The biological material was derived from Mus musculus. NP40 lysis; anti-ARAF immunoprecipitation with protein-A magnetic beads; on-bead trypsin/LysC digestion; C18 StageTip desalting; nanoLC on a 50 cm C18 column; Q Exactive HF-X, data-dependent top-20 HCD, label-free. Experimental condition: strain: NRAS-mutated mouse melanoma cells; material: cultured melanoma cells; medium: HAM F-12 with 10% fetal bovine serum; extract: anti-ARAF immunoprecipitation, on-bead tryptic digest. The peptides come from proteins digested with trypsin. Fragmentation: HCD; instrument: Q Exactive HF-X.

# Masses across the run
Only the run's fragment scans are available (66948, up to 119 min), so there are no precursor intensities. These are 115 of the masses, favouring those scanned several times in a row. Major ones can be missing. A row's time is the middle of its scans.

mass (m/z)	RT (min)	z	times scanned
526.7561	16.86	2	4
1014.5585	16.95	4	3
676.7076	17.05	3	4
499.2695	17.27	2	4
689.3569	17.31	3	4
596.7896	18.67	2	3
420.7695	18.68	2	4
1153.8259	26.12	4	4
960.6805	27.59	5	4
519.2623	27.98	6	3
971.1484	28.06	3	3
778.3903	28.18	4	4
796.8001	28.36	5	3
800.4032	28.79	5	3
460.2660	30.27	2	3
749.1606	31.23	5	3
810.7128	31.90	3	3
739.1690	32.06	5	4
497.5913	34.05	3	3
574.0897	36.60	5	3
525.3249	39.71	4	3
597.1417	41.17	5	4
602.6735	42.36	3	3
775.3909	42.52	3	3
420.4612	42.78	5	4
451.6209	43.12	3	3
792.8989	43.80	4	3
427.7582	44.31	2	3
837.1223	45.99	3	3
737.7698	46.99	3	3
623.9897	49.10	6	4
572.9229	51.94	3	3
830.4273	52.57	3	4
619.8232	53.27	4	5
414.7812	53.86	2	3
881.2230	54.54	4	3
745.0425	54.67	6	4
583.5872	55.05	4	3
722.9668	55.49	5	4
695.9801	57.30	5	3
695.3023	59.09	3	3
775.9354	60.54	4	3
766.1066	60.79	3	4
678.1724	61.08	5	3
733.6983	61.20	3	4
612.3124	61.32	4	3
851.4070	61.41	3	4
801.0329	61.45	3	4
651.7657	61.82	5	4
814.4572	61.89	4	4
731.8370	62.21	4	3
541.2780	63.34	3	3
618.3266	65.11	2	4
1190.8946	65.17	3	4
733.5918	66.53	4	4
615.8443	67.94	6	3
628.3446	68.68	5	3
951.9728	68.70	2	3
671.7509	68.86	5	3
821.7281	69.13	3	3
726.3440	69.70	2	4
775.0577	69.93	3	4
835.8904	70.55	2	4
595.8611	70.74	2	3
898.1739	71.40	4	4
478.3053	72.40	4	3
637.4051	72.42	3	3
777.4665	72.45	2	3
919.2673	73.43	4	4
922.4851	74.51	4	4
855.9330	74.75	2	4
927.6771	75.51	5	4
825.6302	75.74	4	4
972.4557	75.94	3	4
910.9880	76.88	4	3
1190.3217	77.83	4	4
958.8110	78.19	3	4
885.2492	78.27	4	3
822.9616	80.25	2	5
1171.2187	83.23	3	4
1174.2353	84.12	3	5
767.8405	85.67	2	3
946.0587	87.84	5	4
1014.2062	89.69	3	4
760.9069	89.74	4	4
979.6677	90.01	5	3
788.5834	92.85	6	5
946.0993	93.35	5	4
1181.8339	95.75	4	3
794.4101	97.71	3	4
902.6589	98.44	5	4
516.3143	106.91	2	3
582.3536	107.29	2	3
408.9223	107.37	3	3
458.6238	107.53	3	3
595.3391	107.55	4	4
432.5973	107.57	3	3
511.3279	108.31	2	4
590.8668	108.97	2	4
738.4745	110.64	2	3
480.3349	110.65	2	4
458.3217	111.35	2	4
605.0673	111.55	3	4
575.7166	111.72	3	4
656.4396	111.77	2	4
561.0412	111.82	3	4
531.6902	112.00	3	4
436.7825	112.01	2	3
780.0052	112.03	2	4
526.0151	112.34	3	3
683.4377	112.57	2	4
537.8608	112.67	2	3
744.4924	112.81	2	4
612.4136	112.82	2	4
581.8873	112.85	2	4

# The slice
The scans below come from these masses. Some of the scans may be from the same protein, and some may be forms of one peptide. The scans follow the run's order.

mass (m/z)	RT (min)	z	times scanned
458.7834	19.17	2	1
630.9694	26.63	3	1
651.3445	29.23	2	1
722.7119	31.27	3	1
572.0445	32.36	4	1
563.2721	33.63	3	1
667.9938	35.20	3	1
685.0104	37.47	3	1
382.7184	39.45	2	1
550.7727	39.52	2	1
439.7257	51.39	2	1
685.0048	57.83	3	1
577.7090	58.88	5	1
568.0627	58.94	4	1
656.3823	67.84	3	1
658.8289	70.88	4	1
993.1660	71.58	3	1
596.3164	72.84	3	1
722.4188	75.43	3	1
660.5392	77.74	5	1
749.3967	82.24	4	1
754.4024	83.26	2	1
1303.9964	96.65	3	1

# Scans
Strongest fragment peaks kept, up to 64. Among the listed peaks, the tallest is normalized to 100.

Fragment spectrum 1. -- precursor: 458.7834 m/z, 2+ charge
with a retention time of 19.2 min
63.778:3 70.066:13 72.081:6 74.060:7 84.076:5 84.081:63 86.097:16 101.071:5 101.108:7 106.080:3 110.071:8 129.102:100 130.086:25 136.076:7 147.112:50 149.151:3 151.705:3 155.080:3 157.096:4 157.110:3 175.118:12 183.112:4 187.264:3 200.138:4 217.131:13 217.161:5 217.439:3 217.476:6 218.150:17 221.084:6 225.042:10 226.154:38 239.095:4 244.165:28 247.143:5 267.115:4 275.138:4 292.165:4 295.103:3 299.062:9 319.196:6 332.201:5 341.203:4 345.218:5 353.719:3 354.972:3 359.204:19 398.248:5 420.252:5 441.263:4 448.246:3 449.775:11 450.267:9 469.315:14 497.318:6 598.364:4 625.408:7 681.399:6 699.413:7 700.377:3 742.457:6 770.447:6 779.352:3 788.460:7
Plausible peptides:
1) RQLVTTAK	0.98
Peak annotations:
mz,ion
72.081,V immonium
74.060,T immonium
84.081,K-NH3 immonium
86.097,L/I immonium
101.071,Q immonium
101.108,K immonium
129.102,y1-H2O
130.086,y1-NH3
147.112,y1
200.138,y2-H2O
218.150,y2
319.196,y3
341.203,b6-H2O(2+)
398.248,b3
420.252,y4
449.775,p-H2O(2+)
450.267,p-NH3(2+)
497.318,b4
598.364,b5
681.399,b6-H2O
699.413,b6
742.457,y7-H2O
770.447,b7

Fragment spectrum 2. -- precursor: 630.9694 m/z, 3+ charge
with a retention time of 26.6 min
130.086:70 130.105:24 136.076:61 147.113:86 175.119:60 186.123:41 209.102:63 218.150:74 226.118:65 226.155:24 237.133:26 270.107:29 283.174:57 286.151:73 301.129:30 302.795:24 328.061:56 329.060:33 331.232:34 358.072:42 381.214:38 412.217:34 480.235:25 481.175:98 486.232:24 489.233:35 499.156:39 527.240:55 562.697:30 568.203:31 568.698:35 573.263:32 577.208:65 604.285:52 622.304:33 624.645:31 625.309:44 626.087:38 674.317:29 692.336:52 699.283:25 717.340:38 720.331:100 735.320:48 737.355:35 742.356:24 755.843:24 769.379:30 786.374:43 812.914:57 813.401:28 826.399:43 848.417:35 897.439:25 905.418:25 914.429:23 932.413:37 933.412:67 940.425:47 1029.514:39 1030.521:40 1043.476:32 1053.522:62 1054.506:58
Plausible peptides:
1) REAESFKEQGNAYYAK	0.99
Peak annotations:
mz,ion
130.086,y1-NH3
136.076,Y immonium
147.113,y1
218.150,y2
286.151,b2
381.214,y3
480.235,b8-H2O(2+)
486.232,b4
489.233,b8(2+)
573.263,b5
674.317,b12(2+)
692.336,a6
720.331,b6
755.843,b13(2+)
786.374,y7
848.417,b7
914.429,y8
1043.476,y9

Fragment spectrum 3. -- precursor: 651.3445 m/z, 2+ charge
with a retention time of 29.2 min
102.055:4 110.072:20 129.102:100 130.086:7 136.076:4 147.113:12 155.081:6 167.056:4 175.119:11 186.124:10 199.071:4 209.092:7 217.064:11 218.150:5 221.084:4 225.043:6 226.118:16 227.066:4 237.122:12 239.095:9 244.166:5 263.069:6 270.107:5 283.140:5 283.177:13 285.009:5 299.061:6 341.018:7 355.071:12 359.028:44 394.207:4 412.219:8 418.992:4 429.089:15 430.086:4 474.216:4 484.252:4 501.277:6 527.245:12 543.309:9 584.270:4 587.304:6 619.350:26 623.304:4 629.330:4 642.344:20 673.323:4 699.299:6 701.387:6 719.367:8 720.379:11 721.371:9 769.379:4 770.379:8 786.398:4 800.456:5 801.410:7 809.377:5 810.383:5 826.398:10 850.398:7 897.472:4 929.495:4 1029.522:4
Plausible peptides:
1) SEREVSLPTQR	0.90
Peak annotations:
mz,ion
102.055,E immonium
175.119,y1
199.071,b2-H2O
484.252,y4-NH3
501.277,y4
543.309,y9(2+)
584.270,b5-NH3
642.344,p-H2O(2+)
701.387,y6
800.456,y7
801.410,b7
929.495,y8

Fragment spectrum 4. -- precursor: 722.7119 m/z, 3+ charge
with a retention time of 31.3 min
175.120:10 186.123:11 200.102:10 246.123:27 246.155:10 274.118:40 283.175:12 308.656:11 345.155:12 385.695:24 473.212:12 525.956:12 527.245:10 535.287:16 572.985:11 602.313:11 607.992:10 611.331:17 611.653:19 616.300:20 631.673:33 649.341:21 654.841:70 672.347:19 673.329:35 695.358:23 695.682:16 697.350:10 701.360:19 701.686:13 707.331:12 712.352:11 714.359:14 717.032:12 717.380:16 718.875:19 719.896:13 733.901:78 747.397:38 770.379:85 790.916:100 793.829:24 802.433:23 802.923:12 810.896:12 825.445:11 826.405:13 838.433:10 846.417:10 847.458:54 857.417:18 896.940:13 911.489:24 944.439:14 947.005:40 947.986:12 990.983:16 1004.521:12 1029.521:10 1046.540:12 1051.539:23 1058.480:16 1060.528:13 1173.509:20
Plausible peptides:
1) SWAQLSGKPVGHEGGLRGSSR	0.90
Peak annotations:
mz,ion
175.120,y1
246.123,a2
274.118,b2
283.175,internal GKP
345.155,b3
473.212,b4
607.992,y18(3+)
631.673,y19(3+)
654.841,y13(2+)
673.329,b6
717.032,p-NH3(3+)
747.397,y15(2+)
790.916,y16(2+)
847.458,y17(2+)
911.489,y18(2+)
947.005,y19(2+)
Likely co-fragmented peptide: GGRPGLSSLPPRGPHHLDNSSPGPGSEAR, charge 4, m/z 723.12; its peaks: y2 246.155, y8 770.379, y10 944.439, y11 1058.480, y12 1173.509

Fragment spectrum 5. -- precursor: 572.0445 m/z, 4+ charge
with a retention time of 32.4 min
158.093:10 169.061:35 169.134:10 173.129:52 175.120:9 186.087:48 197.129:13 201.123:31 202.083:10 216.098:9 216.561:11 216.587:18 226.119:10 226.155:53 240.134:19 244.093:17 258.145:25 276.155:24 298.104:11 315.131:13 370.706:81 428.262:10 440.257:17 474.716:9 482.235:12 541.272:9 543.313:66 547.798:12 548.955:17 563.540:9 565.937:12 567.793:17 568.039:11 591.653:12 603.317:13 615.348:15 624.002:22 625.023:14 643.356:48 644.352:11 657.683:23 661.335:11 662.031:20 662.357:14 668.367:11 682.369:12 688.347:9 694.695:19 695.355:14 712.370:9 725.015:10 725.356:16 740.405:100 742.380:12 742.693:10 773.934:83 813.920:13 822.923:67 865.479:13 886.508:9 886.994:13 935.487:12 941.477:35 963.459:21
Plausible peptides:
1) ANETPKPVEKEVPRS[Phospho]PGIEK	0.90
Peak annotations:
mz,ion
158.093,a2
169.061,b2-NH3
169.134,internal PV-CO
186.087,b2
197.129,internal PV
216.098,internal NE-CO
226.155,internal PK
244.093,internal NE
258.145,y2-H2O
276.155,y2
298.104,b3-NH3
315.131,b3
482.235,y8(2+)
543.313,y5
547.798,b10(2+)
548.955,y14(3+)
567.793,p-NH3(4+)
568.039,p-NH3(4+) isotope
591.653,y15(3+)
603.317,b11-H2O(2+)
624.002,y16(3+)
657.683,y17(3+)
773.934,y14-H3PO4(2+)
813.920,y14-H2O(2+)
822.923,y14(2+)
865.479,y8-H3PO4
886.508,y16-H3PO4(2+)
935.487,y16(2+)
963.459,y8

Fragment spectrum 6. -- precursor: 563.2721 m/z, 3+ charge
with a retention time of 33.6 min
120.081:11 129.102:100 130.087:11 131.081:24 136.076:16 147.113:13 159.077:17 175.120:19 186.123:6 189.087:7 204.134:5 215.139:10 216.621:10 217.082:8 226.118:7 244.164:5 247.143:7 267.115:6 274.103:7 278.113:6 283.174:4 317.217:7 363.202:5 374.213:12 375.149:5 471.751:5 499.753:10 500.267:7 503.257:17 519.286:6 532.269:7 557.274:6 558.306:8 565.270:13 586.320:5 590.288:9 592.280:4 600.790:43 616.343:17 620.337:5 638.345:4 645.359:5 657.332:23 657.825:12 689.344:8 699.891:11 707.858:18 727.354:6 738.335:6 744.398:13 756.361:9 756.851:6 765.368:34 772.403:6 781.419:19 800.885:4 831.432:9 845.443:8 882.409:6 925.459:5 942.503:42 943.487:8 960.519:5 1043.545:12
Plausible peptides:
1) SADTLAMGMHVRNER	0.99
Peak annotations:
mz,ion
131.081,a2
159.077,b2
175.120,y1
274.103,b3
375.149,b4
499.753,y8(2+)
557.274,p-H2O(3+)
565.270,y9(2+)
592.280,y10-NH3(2+)
600.790,y10(2+)
657.332,y11(2+)
707.858,y12(2+)
756.361,y13-H2O(2+)
756.851,y13-NH3(2+)
765.368,y13(2+)
800.885,y14(2+)
Likely co-fragmented peptide: KYGGLKTPTQLEGAAR, charge 3, m/z 563.98; its peaks: y4 374.213, y5 503.257, y6 616.343, y7 744.398, y8 845.443, y9 942.503, y10 1043.545

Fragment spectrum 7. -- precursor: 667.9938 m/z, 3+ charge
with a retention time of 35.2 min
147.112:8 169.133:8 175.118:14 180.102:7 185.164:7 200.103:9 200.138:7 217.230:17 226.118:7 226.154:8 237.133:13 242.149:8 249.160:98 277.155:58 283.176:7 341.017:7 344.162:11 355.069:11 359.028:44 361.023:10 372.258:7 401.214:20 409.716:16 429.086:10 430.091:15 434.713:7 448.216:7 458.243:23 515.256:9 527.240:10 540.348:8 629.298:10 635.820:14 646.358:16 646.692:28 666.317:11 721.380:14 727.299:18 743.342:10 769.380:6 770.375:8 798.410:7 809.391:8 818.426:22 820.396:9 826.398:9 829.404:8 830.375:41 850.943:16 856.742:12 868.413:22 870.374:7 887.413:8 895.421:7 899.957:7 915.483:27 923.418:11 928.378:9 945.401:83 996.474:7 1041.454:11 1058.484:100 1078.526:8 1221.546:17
Plausible peptides:
1) M[Oxidation]QHWQPVYPPPSHPQR at M+1	0.55
2) MQHW[Oxidation]QPVYPPPSHPQR at M+1	0.10
Peak annotations under the best match:
mz,ion
175.118,y1
409.716,y7(2+)
458.243,y8(2+)
721.380,y6
727.299,b5
818.426,y7
895.421,a7
915.483,y8
923.418,b7

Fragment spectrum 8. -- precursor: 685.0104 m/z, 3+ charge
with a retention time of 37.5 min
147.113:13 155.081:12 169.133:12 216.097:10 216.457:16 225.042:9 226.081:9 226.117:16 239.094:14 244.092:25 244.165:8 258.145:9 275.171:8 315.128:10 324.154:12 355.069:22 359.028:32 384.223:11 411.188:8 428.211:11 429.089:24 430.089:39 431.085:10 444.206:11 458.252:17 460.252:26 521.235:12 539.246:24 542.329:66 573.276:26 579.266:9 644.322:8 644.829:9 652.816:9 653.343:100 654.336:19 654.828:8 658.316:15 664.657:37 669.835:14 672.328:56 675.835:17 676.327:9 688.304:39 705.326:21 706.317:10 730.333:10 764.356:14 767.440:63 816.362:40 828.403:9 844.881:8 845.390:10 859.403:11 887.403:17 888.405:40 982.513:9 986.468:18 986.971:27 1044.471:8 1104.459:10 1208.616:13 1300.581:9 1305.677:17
Plausible peptides:
1) SSSVTASQPPESQPQPGLQK	0.90
Peak annotations:
mz,ion
147.113,y1
244.092,b3-H2O
258.145,y2-NH3
275.171,y2
324.154,internal PPE
384.223,y7(2+)
411.188,internal PPES
444.206,b5-H2O
539.246,internal PPESQ
542.329,y5
644.829,y12-NH3(2+)
653.343,y12(2+)
730.333,b8-H2O
767.440,y7
845.390,b9
1208.616,y11
1305.677,y12

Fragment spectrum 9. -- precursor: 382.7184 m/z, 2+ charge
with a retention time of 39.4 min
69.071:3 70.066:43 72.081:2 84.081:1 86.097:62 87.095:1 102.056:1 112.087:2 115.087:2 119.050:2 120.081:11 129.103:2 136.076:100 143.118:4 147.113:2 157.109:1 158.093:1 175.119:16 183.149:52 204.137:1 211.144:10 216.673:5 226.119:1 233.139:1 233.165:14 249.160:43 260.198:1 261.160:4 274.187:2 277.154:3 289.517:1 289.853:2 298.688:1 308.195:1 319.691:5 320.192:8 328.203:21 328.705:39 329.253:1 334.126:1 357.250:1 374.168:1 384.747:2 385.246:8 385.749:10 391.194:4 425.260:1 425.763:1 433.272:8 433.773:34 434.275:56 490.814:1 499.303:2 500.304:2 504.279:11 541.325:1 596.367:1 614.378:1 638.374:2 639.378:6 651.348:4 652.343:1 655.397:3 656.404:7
Plausible peptides:
1) LYNLGGK	0.55
Peak annotations:
mz,ion
84.081,K-NH3 immonium
86.097,L/I immonium
129.103,y1-H2O
136.076,Y immonium
147.113,y1
204.137,y2
249.160,a2
261.160,y3
277.154,b2
374.168,b3-NH3
391.194,b3
504.279,b4
651.348,y6

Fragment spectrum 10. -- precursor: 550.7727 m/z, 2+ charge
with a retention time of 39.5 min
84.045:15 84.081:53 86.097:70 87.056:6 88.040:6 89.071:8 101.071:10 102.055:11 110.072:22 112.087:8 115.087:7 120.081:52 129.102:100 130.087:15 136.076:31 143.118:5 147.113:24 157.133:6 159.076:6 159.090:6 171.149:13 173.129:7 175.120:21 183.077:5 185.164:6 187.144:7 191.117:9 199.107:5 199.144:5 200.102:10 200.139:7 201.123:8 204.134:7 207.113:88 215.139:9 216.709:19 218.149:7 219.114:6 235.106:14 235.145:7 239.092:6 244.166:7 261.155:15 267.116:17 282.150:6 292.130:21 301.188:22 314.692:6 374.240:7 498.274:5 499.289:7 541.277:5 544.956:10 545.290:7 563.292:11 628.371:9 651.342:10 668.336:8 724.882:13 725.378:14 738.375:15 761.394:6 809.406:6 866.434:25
Plausible peptides:
1) SFGASGGYIGGK	0.99
Peak annotations:
mz,ion
84.081,K-NH3 immonium
86.097,L/I immonium
120.081,F immonium
129.102,y1-H2O
130.087,y1-NH3
136.076,Y immonium
147.113,y1
159.076,internal AS
204.134,y2
207.113,a2
235.106,b2
261.155,y3
292.130,b3
374.240,y4
651.342,y7
738.375,y8
809.406,y9
866.434,y10

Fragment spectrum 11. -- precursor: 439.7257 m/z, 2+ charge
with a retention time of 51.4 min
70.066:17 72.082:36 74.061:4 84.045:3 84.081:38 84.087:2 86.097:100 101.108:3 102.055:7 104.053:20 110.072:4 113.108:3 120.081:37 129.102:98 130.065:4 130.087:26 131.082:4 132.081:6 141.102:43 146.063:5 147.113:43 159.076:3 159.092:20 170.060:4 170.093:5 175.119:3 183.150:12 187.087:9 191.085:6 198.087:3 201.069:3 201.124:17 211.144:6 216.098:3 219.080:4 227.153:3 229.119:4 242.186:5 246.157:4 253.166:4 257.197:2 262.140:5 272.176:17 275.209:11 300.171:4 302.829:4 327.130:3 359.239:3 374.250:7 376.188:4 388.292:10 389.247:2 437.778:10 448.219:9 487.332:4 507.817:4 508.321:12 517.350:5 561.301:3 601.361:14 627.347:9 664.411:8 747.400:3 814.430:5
Plausible peptides:
1) MSVIWDK	0.99
Peak annotations:
mz,ion
72.082,V immonium
84.081,K-NH3 immonium
86.097,L/I immonium
101.108,K immonium
104.053,M immonium
129.102,y1-H2O
130.087,y1-NH3
147.113,y1
159.092,W immonium
191.085,a2
201.069,b2-H2O
219.080,b2
262.140,y2
448.219,y3
561.301,y4
747.400,y6

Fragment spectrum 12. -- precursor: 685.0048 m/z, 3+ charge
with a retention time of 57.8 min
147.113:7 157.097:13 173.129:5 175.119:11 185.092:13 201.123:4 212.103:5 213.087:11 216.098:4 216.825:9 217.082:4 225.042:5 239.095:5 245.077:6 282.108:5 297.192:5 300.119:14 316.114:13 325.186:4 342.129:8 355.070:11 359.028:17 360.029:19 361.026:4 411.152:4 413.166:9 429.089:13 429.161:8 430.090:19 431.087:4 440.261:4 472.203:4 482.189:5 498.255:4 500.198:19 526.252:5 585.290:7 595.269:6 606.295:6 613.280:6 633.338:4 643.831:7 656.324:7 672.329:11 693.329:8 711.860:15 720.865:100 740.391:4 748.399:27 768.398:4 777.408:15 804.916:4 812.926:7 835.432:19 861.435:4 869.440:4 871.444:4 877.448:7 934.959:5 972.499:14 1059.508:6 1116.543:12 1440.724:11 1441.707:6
Plausible peptides:
1) SPDEALPGGLGSHSPYALER	0.99
Peak annotations:
mz,ion
157.097,a2
175.119,y1
185.092,b2
212.103,internal PGG
213.087,internal PD
217.082,internal DE-CO
245.077,internal DE
282.108,b3-H2O
300.119,b3
316.114,internal DEA
325.186,internal LPGG
342.129,internal PDE
411.152,b4-H2O
413.166,internal PDEA
429.161,b4
472.203,a5
482.189,b5-H2O
500.198,b5
526.252,internal PDEAL
585.290,a6
595.269,b6-H2O
613.280,b6
633.338,y5-H2O
643.831,y12(2+)
711.860,y14-H2O(2+)
720.865,y14(2+)
748.399,y6
768.398,y15-H2O(2+)
777.408,y15(2+)
812.926,y16(2+)
835.432,y7
877.448,y17(2+)
934.959,y18(2+)
972.499,y8
1116.543,y10
1440.724,y14

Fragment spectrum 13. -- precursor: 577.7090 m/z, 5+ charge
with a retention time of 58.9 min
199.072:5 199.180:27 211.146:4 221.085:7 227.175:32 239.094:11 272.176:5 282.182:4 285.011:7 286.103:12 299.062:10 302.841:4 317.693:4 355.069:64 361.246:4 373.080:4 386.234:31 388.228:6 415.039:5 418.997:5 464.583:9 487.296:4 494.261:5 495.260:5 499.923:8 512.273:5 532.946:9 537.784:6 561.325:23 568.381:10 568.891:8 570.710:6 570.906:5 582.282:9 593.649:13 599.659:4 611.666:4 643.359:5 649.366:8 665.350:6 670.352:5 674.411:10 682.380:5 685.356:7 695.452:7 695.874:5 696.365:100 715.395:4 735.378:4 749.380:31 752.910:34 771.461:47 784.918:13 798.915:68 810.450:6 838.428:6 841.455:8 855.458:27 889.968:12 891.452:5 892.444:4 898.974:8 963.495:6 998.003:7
Plausible peptides:
1) RVETSQHFRIDGAVISESTPIAETIK	0.90
Peak annotations:
mz,ion
282.182,internal PIA
361.246,y3
386.234,y7(2+)
499.923,b13(3+)
512.273,internal PIAET
532.946,b14(3+)
561.325,y5
674.411,y6
685.356,b11(2+)
749.380,b13(2+)
771.461,y7
798.915,b14(2+)
855.458,b15(2+)
889.968,b16-H2O(2+)
898.974,b16(2+)
963.495,b17(2+)
998.003,b18-H2O(2+)

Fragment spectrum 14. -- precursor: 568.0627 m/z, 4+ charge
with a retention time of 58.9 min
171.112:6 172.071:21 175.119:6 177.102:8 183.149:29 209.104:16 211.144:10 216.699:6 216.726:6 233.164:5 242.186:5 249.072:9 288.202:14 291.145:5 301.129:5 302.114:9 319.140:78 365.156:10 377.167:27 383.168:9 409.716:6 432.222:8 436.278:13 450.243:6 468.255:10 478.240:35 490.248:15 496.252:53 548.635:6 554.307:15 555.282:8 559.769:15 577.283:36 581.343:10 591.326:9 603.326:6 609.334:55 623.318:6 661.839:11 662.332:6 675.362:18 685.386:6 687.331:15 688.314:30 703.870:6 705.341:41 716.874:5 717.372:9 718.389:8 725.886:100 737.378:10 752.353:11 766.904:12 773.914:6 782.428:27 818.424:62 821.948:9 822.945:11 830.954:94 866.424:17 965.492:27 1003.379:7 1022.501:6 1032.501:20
Plausible peptides:
1) HASSILPITEFSDITRRTPK	0.90
Peak annotations:
mz,ion
183.149,internal LP-CO
209.104,b2
211.144,internal LP
365.156,b4-H2O
383.168,b4
436.278,y7(2+)
468.255,a5
478.240,b5-H2O
496.252,b5
554.307,y14(3+)
581.343,a6
591.326,b6-H2O
609.334,b6
675.362,y11(2+)
716.874,y12-H2O(2+)
717.372,y12-NH3(2+)
725.886,y12(2+)
773.914,y13-NH3(2+)
782.428,y13(2+)
821.948,y14-H2O(2+)
830.954,y14(2+)

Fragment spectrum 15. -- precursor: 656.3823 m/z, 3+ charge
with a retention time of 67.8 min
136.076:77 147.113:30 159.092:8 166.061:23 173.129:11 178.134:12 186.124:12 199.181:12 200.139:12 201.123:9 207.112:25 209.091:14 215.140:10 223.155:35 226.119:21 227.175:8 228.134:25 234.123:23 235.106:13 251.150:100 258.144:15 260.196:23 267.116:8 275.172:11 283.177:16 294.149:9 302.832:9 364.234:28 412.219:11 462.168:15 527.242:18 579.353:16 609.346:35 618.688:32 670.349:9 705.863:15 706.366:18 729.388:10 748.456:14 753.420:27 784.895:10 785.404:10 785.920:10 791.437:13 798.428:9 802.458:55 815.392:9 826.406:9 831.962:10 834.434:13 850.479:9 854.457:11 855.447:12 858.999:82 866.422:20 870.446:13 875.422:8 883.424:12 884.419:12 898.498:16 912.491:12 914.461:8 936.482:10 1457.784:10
Plausible peptides:
1) LHLGFIEIREKLEELK	0.90
Peak annotations:
mz,ion
147.113,y1
223.155,a2
251.150,b2
260.196,y2
364.234,b3
579.353,y9(2+)
618.688,y15(3+)
802.458,y13(2+)
850.479,y14-NH3(2+)
858.999,y14(2+)

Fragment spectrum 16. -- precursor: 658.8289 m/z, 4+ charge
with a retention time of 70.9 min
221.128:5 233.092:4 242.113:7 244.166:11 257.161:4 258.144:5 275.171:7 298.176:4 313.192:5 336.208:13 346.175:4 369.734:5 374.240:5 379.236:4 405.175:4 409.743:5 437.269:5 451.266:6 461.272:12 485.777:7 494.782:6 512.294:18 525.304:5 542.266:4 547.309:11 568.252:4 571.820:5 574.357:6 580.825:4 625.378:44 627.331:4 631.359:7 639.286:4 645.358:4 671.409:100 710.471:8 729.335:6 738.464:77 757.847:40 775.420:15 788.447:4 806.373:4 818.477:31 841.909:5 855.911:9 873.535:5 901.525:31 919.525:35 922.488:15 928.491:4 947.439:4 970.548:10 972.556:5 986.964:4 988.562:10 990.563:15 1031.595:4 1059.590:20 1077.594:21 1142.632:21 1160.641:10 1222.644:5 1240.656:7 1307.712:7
Plausible peptides:
1) MADLHAVPRGMYDGPVFDLTTTPK	0.90
Peak annotations:
mz,ion
244.166,y2
547.309,y5
568.252,b5
639.286,b6
729.335,b13(2+)
757.847,b14(2+)
775.420,y7
806.373,b15(2+)
855.911,b16(2+)
922.488,y8
986.964,b18(2+)

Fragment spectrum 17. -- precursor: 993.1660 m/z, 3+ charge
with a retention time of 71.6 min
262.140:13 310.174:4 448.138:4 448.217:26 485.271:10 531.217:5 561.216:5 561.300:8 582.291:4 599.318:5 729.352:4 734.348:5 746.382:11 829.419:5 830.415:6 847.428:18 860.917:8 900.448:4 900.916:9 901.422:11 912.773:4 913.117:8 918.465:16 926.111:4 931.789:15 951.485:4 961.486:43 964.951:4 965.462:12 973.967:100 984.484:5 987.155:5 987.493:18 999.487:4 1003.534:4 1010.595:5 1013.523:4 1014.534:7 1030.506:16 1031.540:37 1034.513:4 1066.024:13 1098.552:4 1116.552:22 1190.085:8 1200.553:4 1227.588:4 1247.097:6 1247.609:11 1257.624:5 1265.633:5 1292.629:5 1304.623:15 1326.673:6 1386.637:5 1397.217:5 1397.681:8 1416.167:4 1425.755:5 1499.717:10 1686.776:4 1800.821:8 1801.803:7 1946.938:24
Against scan 11, this peptide measures about 2099.04 Da heavier. Recurring here: that scan's y2, y3 and y4.
Plausible peptides:
1) AIGKDNFTAIPEGTNGVEERMSVIWDK	0.99
Peak annotations:
mz,ion
262.140,y2
448.217,y3
485.271,b5
561.300,y4
582.291,y9(2+)
599.318,b6
729.352,b7-NH3
746.382,b7
829.419,b8-H2O
830.415,b8-NH3
847.428,b8
860.917,y15(2+)
900.448,b9-H2O
912.773,y24(3+)
918.465,b9
931.789,y25(3+)
964.951,y17-H2O(2+)
965.462,y17-NH3(2+)
973.967,y17(2+)
987.155,p-H2O(3+)
987.493,p-NH3(3+)
1013.523,b10-H2O
1014.534,b10-NH3
1030.506,y18(2+)
1031.540,b10
1066.024,y19(2+)
1116.552,y20(2+)
1190.085,y21(2+)
1247.097,y22(2+)
1247.609,y22(2+) isotope
1265.633,b24(2+)
1292.629,y10
1304.623,y23(2+)
1397.681,b14-H2O
1416.167,b26(2+)
1946.938,y17

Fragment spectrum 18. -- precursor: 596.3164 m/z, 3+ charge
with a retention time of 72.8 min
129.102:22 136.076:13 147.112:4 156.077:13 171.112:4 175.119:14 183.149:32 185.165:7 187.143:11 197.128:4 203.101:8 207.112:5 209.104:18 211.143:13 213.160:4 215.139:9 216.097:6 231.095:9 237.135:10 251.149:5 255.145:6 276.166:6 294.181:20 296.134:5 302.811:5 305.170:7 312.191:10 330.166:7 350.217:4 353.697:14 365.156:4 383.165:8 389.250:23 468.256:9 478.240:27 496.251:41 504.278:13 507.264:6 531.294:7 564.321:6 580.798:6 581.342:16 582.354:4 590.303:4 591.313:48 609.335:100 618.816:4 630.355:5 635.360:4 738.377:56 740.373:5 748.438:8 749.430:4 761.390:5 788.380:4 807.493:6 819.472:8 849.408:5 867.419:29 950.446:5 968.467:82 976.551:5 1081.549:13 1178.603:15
Compared with scan 14, this peptide measures about 482.29 Da lighter. The peaks in common include scan 14's b2, b4, b5 and b6.
Plausible peptides:
1) HASSILPITEFSDITR	0.99
Peak annotations:
mz,ion
175.119,y1
183.149,internal LP-CO
187.143,internal IT-CO
197.128,internal IT-H2O
209.104,b2
211.143,internal LP
215.139,internal IT
276.166,y2
294.181,internal PIT-H2O
296.134,b3
305.170,b6(2+)
312.191,internal PIT
330.166,internal DIT
353.697,b7(2+)
365.156,b4-H2O
383.165,b4
389.250,y3
468.256,a5
478.240,b5-H2O
496.251,b5
504.278,y4
580.798,y10-H2O(2+)
581.342,a6
591.313,y5
609.335,b6
738.377,y6
819.472,b8
849.408,y7-H2O
867.419,y7
968.467,y8
1081.549,y9
1178.603,y10

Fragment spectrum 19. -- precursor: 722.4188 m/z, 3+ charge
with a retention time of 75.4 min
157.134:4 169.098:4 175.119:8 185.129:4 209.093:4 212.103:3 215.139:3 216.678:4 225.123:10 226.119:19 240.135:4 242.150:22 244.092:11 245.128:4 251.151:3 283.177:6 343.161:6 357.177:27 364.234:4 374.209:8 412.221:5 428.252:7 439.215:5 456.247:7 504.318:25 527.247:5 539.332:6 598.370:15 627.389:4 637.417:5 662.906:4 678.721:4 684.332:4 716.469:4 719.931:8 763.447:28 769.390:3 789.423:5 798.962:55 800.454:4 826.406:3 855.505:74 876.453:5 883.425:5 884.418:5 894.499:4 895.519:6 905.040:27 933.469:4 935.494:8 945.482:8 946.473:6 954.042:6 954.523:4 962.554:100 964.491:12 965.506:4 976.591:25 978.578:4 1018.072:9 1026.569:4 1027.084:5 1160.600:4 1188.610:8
Plausible peptides:
1) LQDVLASNAGLTQSIPILRR	0.99
Peak annotations:
mz,ion
157.134,internal LA-CO
175.119,y1
185.129,internal LA
215.139,internal LT
225.123,b2-NH3
242.150,b2
244.092,internal QD
343.161,internal QDV
357.177,b3
428.252,a4
439.215,b4-NH3
456.247,b4
627.389,y11(2+)
637.417,y5-NH3
662.906,y12(2+)
719.931,y13(2+)
763.447,y14(2+)
798.962,y15(2+)
855.505,y16(2+)
905.040,y17(2+)
954.042,y18-NH3(2+)
962.554,y18(2+)
1018.072,y19-NH3(2+)

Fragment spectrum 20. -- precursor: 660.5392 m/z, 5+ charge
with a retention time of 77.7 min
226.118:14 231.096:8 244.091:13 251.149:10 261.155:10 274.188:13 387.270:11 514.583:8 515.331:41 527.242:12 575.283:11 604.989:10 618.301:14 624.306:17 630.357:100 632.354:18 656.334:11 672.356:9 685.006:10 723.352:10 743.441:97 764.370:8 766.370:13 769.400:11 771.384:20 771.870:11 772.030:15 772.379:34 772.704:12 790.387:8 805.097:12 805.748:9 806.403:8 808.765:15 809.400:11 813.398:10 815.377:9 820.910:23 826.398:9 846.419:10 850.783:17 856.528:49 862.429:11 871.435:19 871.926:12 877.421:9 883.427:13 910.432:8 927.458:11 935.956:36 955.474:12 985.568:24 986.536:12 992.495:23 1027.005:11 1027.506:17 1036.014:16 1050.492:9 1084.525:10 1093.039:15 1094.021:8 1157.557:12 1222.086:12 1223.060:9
Plausible peptides:
1) TDKPRLEDKDDLDVTELSNEELLDQLVR	0.99
Peak annotations:
mz,ion
231.096,internal TE
244.091,internal NE
274.188,y2
387.270,y3
514.583,b13(3+)
515.331,y4
624.306,b16(3+)
630.357,y5
743.441,y6
771.384,b13(2+)
820.910,b14(2+)
856.528,y7
862.429,b15-H2O(2+)
871.435,b15(2+)
935.956,b16(2+)
985.568,y8
992.495,b17(2+)
1027.005,b18-H2O(2+)
1027.506,b18-NH3(2+)
1036.014,b18(2+)
1084.525,b19-NH3(2+)
1093.039,b19(2+)
1157.557,b20(2+)
1222.086,b21(2+)

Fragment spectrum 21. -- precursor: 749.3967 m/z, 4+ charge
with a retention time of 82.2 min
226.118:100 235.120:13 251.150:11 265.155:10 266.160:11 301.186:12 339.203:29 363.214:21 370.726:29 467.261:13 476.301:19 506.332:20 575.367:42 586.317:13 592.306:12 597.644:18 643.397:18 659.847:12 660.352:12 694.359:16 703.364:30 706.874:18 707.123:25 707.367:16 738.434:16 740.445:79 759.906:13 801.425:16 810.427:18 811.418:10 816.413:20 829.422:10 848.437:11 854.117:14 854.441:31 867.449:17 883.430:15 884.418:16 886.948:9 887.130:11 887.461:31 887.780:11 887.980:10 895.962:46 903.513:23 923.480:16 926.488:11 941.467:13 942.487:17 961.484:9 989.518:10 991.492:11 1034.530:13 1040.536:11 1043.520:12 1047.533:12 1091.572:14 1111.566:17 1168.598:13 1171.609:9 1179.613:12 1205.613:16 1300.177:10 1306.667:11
Plausible peptides:
1) AVPQLQGYLRSQFSLTNGMYPHKLVF	0.90
Peak annotations:
mz,ion
265.155,y2
339.203,internal PQL
363.214,internal PHK
370.726,y6(2+)
467.261,internal PQLQ
476.301,internal PHKL
506.332,y4
575.367,internal PHKLV
643.397,y5
706.874,y24(4+)
707.123,y24(4+) isotope
740.445,y6
829.422,y21(3+)
903.513,y7
1034.530,y8
1091.572,y9
1179.613,y20(2+)
1205.613,y10
1300.177,y22(2+)
1306.667,y11

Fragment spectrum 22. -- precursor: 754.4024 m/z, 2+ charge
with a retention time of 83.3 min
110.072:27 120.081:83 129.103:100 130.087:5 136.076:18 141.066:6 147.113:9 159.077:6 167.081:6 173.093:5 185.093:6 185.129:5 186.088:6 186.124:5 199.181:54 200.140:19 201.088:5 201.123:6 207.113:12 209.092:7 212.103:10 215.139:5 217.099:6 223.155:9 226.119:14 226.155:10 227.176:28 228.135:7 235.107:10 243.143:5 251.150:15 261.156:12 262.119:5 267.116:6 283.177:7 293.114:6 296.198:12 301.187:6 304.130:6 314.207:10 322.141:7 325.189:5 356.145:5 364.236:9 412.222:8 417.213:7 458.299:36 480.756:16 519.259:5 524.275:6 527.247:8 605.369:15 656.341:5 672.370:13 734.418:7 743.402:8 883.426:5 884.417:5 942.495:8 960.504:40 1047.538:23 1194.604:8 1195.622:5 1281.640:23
Plausible peptides:
1) LLSFSPEEFPTLK	0.99
Peak annotations:
mz,ion
120.081,F immonium
129.103,y1-H2O
130.087,y1-NH3
147.113,y1
167.081,internal SP-H2O
185.093,internal SP
199.181,a2
201.123,internal LS
207.113,internal SF-CO
215.139,internal TL
217.099,internal SF-H2O
227.176,b2
235.107,internal SF
296.198,b3-H2O
304.130,internal SFS-H2O
314.207,b3
322.141,internal SFS
356.145,internal PEE
458.299,y4
480.756,y8(2+)
524.275,y9(2+)
605.369,y5
734.418,y6
942.495,y8-H2O
960.504,y8
1047.538,y9
1194.604,y10
1281.640,y11

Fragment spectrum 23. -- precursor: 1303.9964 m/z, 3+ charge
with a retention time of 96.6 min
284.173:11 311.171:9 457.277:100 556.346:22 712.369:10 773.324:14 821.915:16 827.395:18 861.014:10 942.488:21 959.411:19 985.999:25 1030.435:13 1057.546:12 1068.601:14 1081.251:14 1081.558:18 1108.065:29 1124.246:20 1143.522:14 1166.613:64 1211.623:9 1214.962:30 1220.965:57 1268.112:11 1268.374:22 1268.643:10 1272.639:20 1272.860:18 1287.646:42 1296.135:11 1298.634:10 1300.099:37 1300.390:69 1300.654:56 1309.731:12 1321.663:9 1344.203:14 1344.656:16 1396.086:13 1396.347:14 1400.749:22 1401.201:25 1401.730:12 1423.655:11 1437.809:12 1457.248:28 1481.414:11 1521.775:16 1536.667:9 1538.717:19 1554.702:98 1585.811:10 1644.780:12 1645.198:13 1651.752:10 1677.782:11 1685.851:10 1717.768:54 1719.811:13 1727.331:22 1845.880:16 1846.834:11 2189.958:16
Plausible peptides:
1) GGRIVNDDQSFYADIYMEDGLIKQIGDNLIVPGGVK	0.90
Peak annotations:
mz,ion
457.277,y5
556.346,y6
712.369,b7
827.395,b8
861.014,y17(2+)
1068.601,y11
1309.731,y13
1423.655,b13
1538.717,b14
1651.752,b15
1727.331,b31(2+)
2189.958,b19

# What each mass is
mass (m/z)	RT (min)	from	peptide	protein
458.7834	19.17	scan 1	RQLVTTAK	Helz
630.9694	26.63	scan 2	REAESFKEQGNAYYAK	Dnajc7
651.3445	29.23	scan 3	SEREVSLPTQR	Prrc2b
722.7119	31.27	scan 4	SWAQLSGKPVGHEGGLRGSSR	Prrc2b
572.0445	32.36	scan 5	ANETPKPVEKEVPRS[Phospho]PGIEK	Prrc2b
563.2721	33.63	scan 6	SADTLAMGMHVRNER	a variant or close relative of Prrc2b
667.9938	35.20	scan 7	M[Oxidation]QHWQPVYPPPSHPQR at M+1 (uncertain)	Prrc2b, if the peptide is right
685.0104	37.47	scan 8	SSSVTASQPPESQPQPGLQK	Prrc2b
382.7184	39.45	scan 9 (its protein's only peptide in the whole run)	LYNLGGK (uncertain)	Krt79 (or a close relative), a contaminant, if the peptide is right (rests on one peptide)
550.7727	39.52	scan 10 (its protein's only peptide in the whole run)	SFGASGGYIGGK	Sptlc2 (rests on one peptide)
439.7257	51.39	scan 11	MSVIWDK	Dpysl3 (or a close relative)
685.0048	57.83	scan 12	SPDEALPGGLGSHSPYALER	Prrc2b
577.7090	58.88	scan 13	RVETSQHFRIDGAVISESTPIAETIK	Tmpo
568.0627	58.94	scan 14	HASSILPITEFSDITRRTPK	Tmpo
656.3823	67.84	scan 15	LHLGFIEIREKLEELK	Luc7l2
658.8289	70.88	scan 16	MADLHAVPRGMYDGPVFDLTTTPK	Dpysl3
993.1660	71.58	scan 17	AIGKDNFTAIPEGTNGVEERMSVIWDK	Dpysl3
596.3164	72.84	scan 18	HASSILPITEFSDITR	Tmpo
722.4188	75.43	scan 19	LQDVLASNAGLTQSIPILRR	Prrc2b
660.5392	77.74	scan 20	TDKPRLEDKDDLDVTELSNEELLDQLVR	Tmpo
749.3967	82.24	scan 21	AVPQLQGYLRSQFSLTNGMYPHKLVF	Rpl6
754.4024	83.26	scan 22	LLSFSPEEFPTLK	Prrc2b
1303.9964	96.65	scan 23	GGRIVNDDQSFYADIYMEDGLIKQIGDNLIVPGGVK	Dpysl3

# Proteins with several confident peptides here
- Scans 3, 4, 5, 6, 8, 12, 19 and 22: 8 peptides of Protein PRRC2B (Prrc2b, Q7TPM1) or of its close relatives. Scan 7 may belong here too.
- Scans 11, 16, 17 and 23: 4 peptides of Dihydropyrimidinase-related protein 3 (Dpysl3, Q62188). These scans cover residues 21-56, 342-368 and 488-511 of its 570 residues. 1 of the peptides could also come from a close relative.
- Scans 13, 14, 18 and 20: 4 peptides of Lamina-associated polypeptide 2, isoforms beta/delta/epsilon/gamma (Tmpo, Q61029). These scans cover residues 98-125, 260-285 and 303-322 of its 452 residues.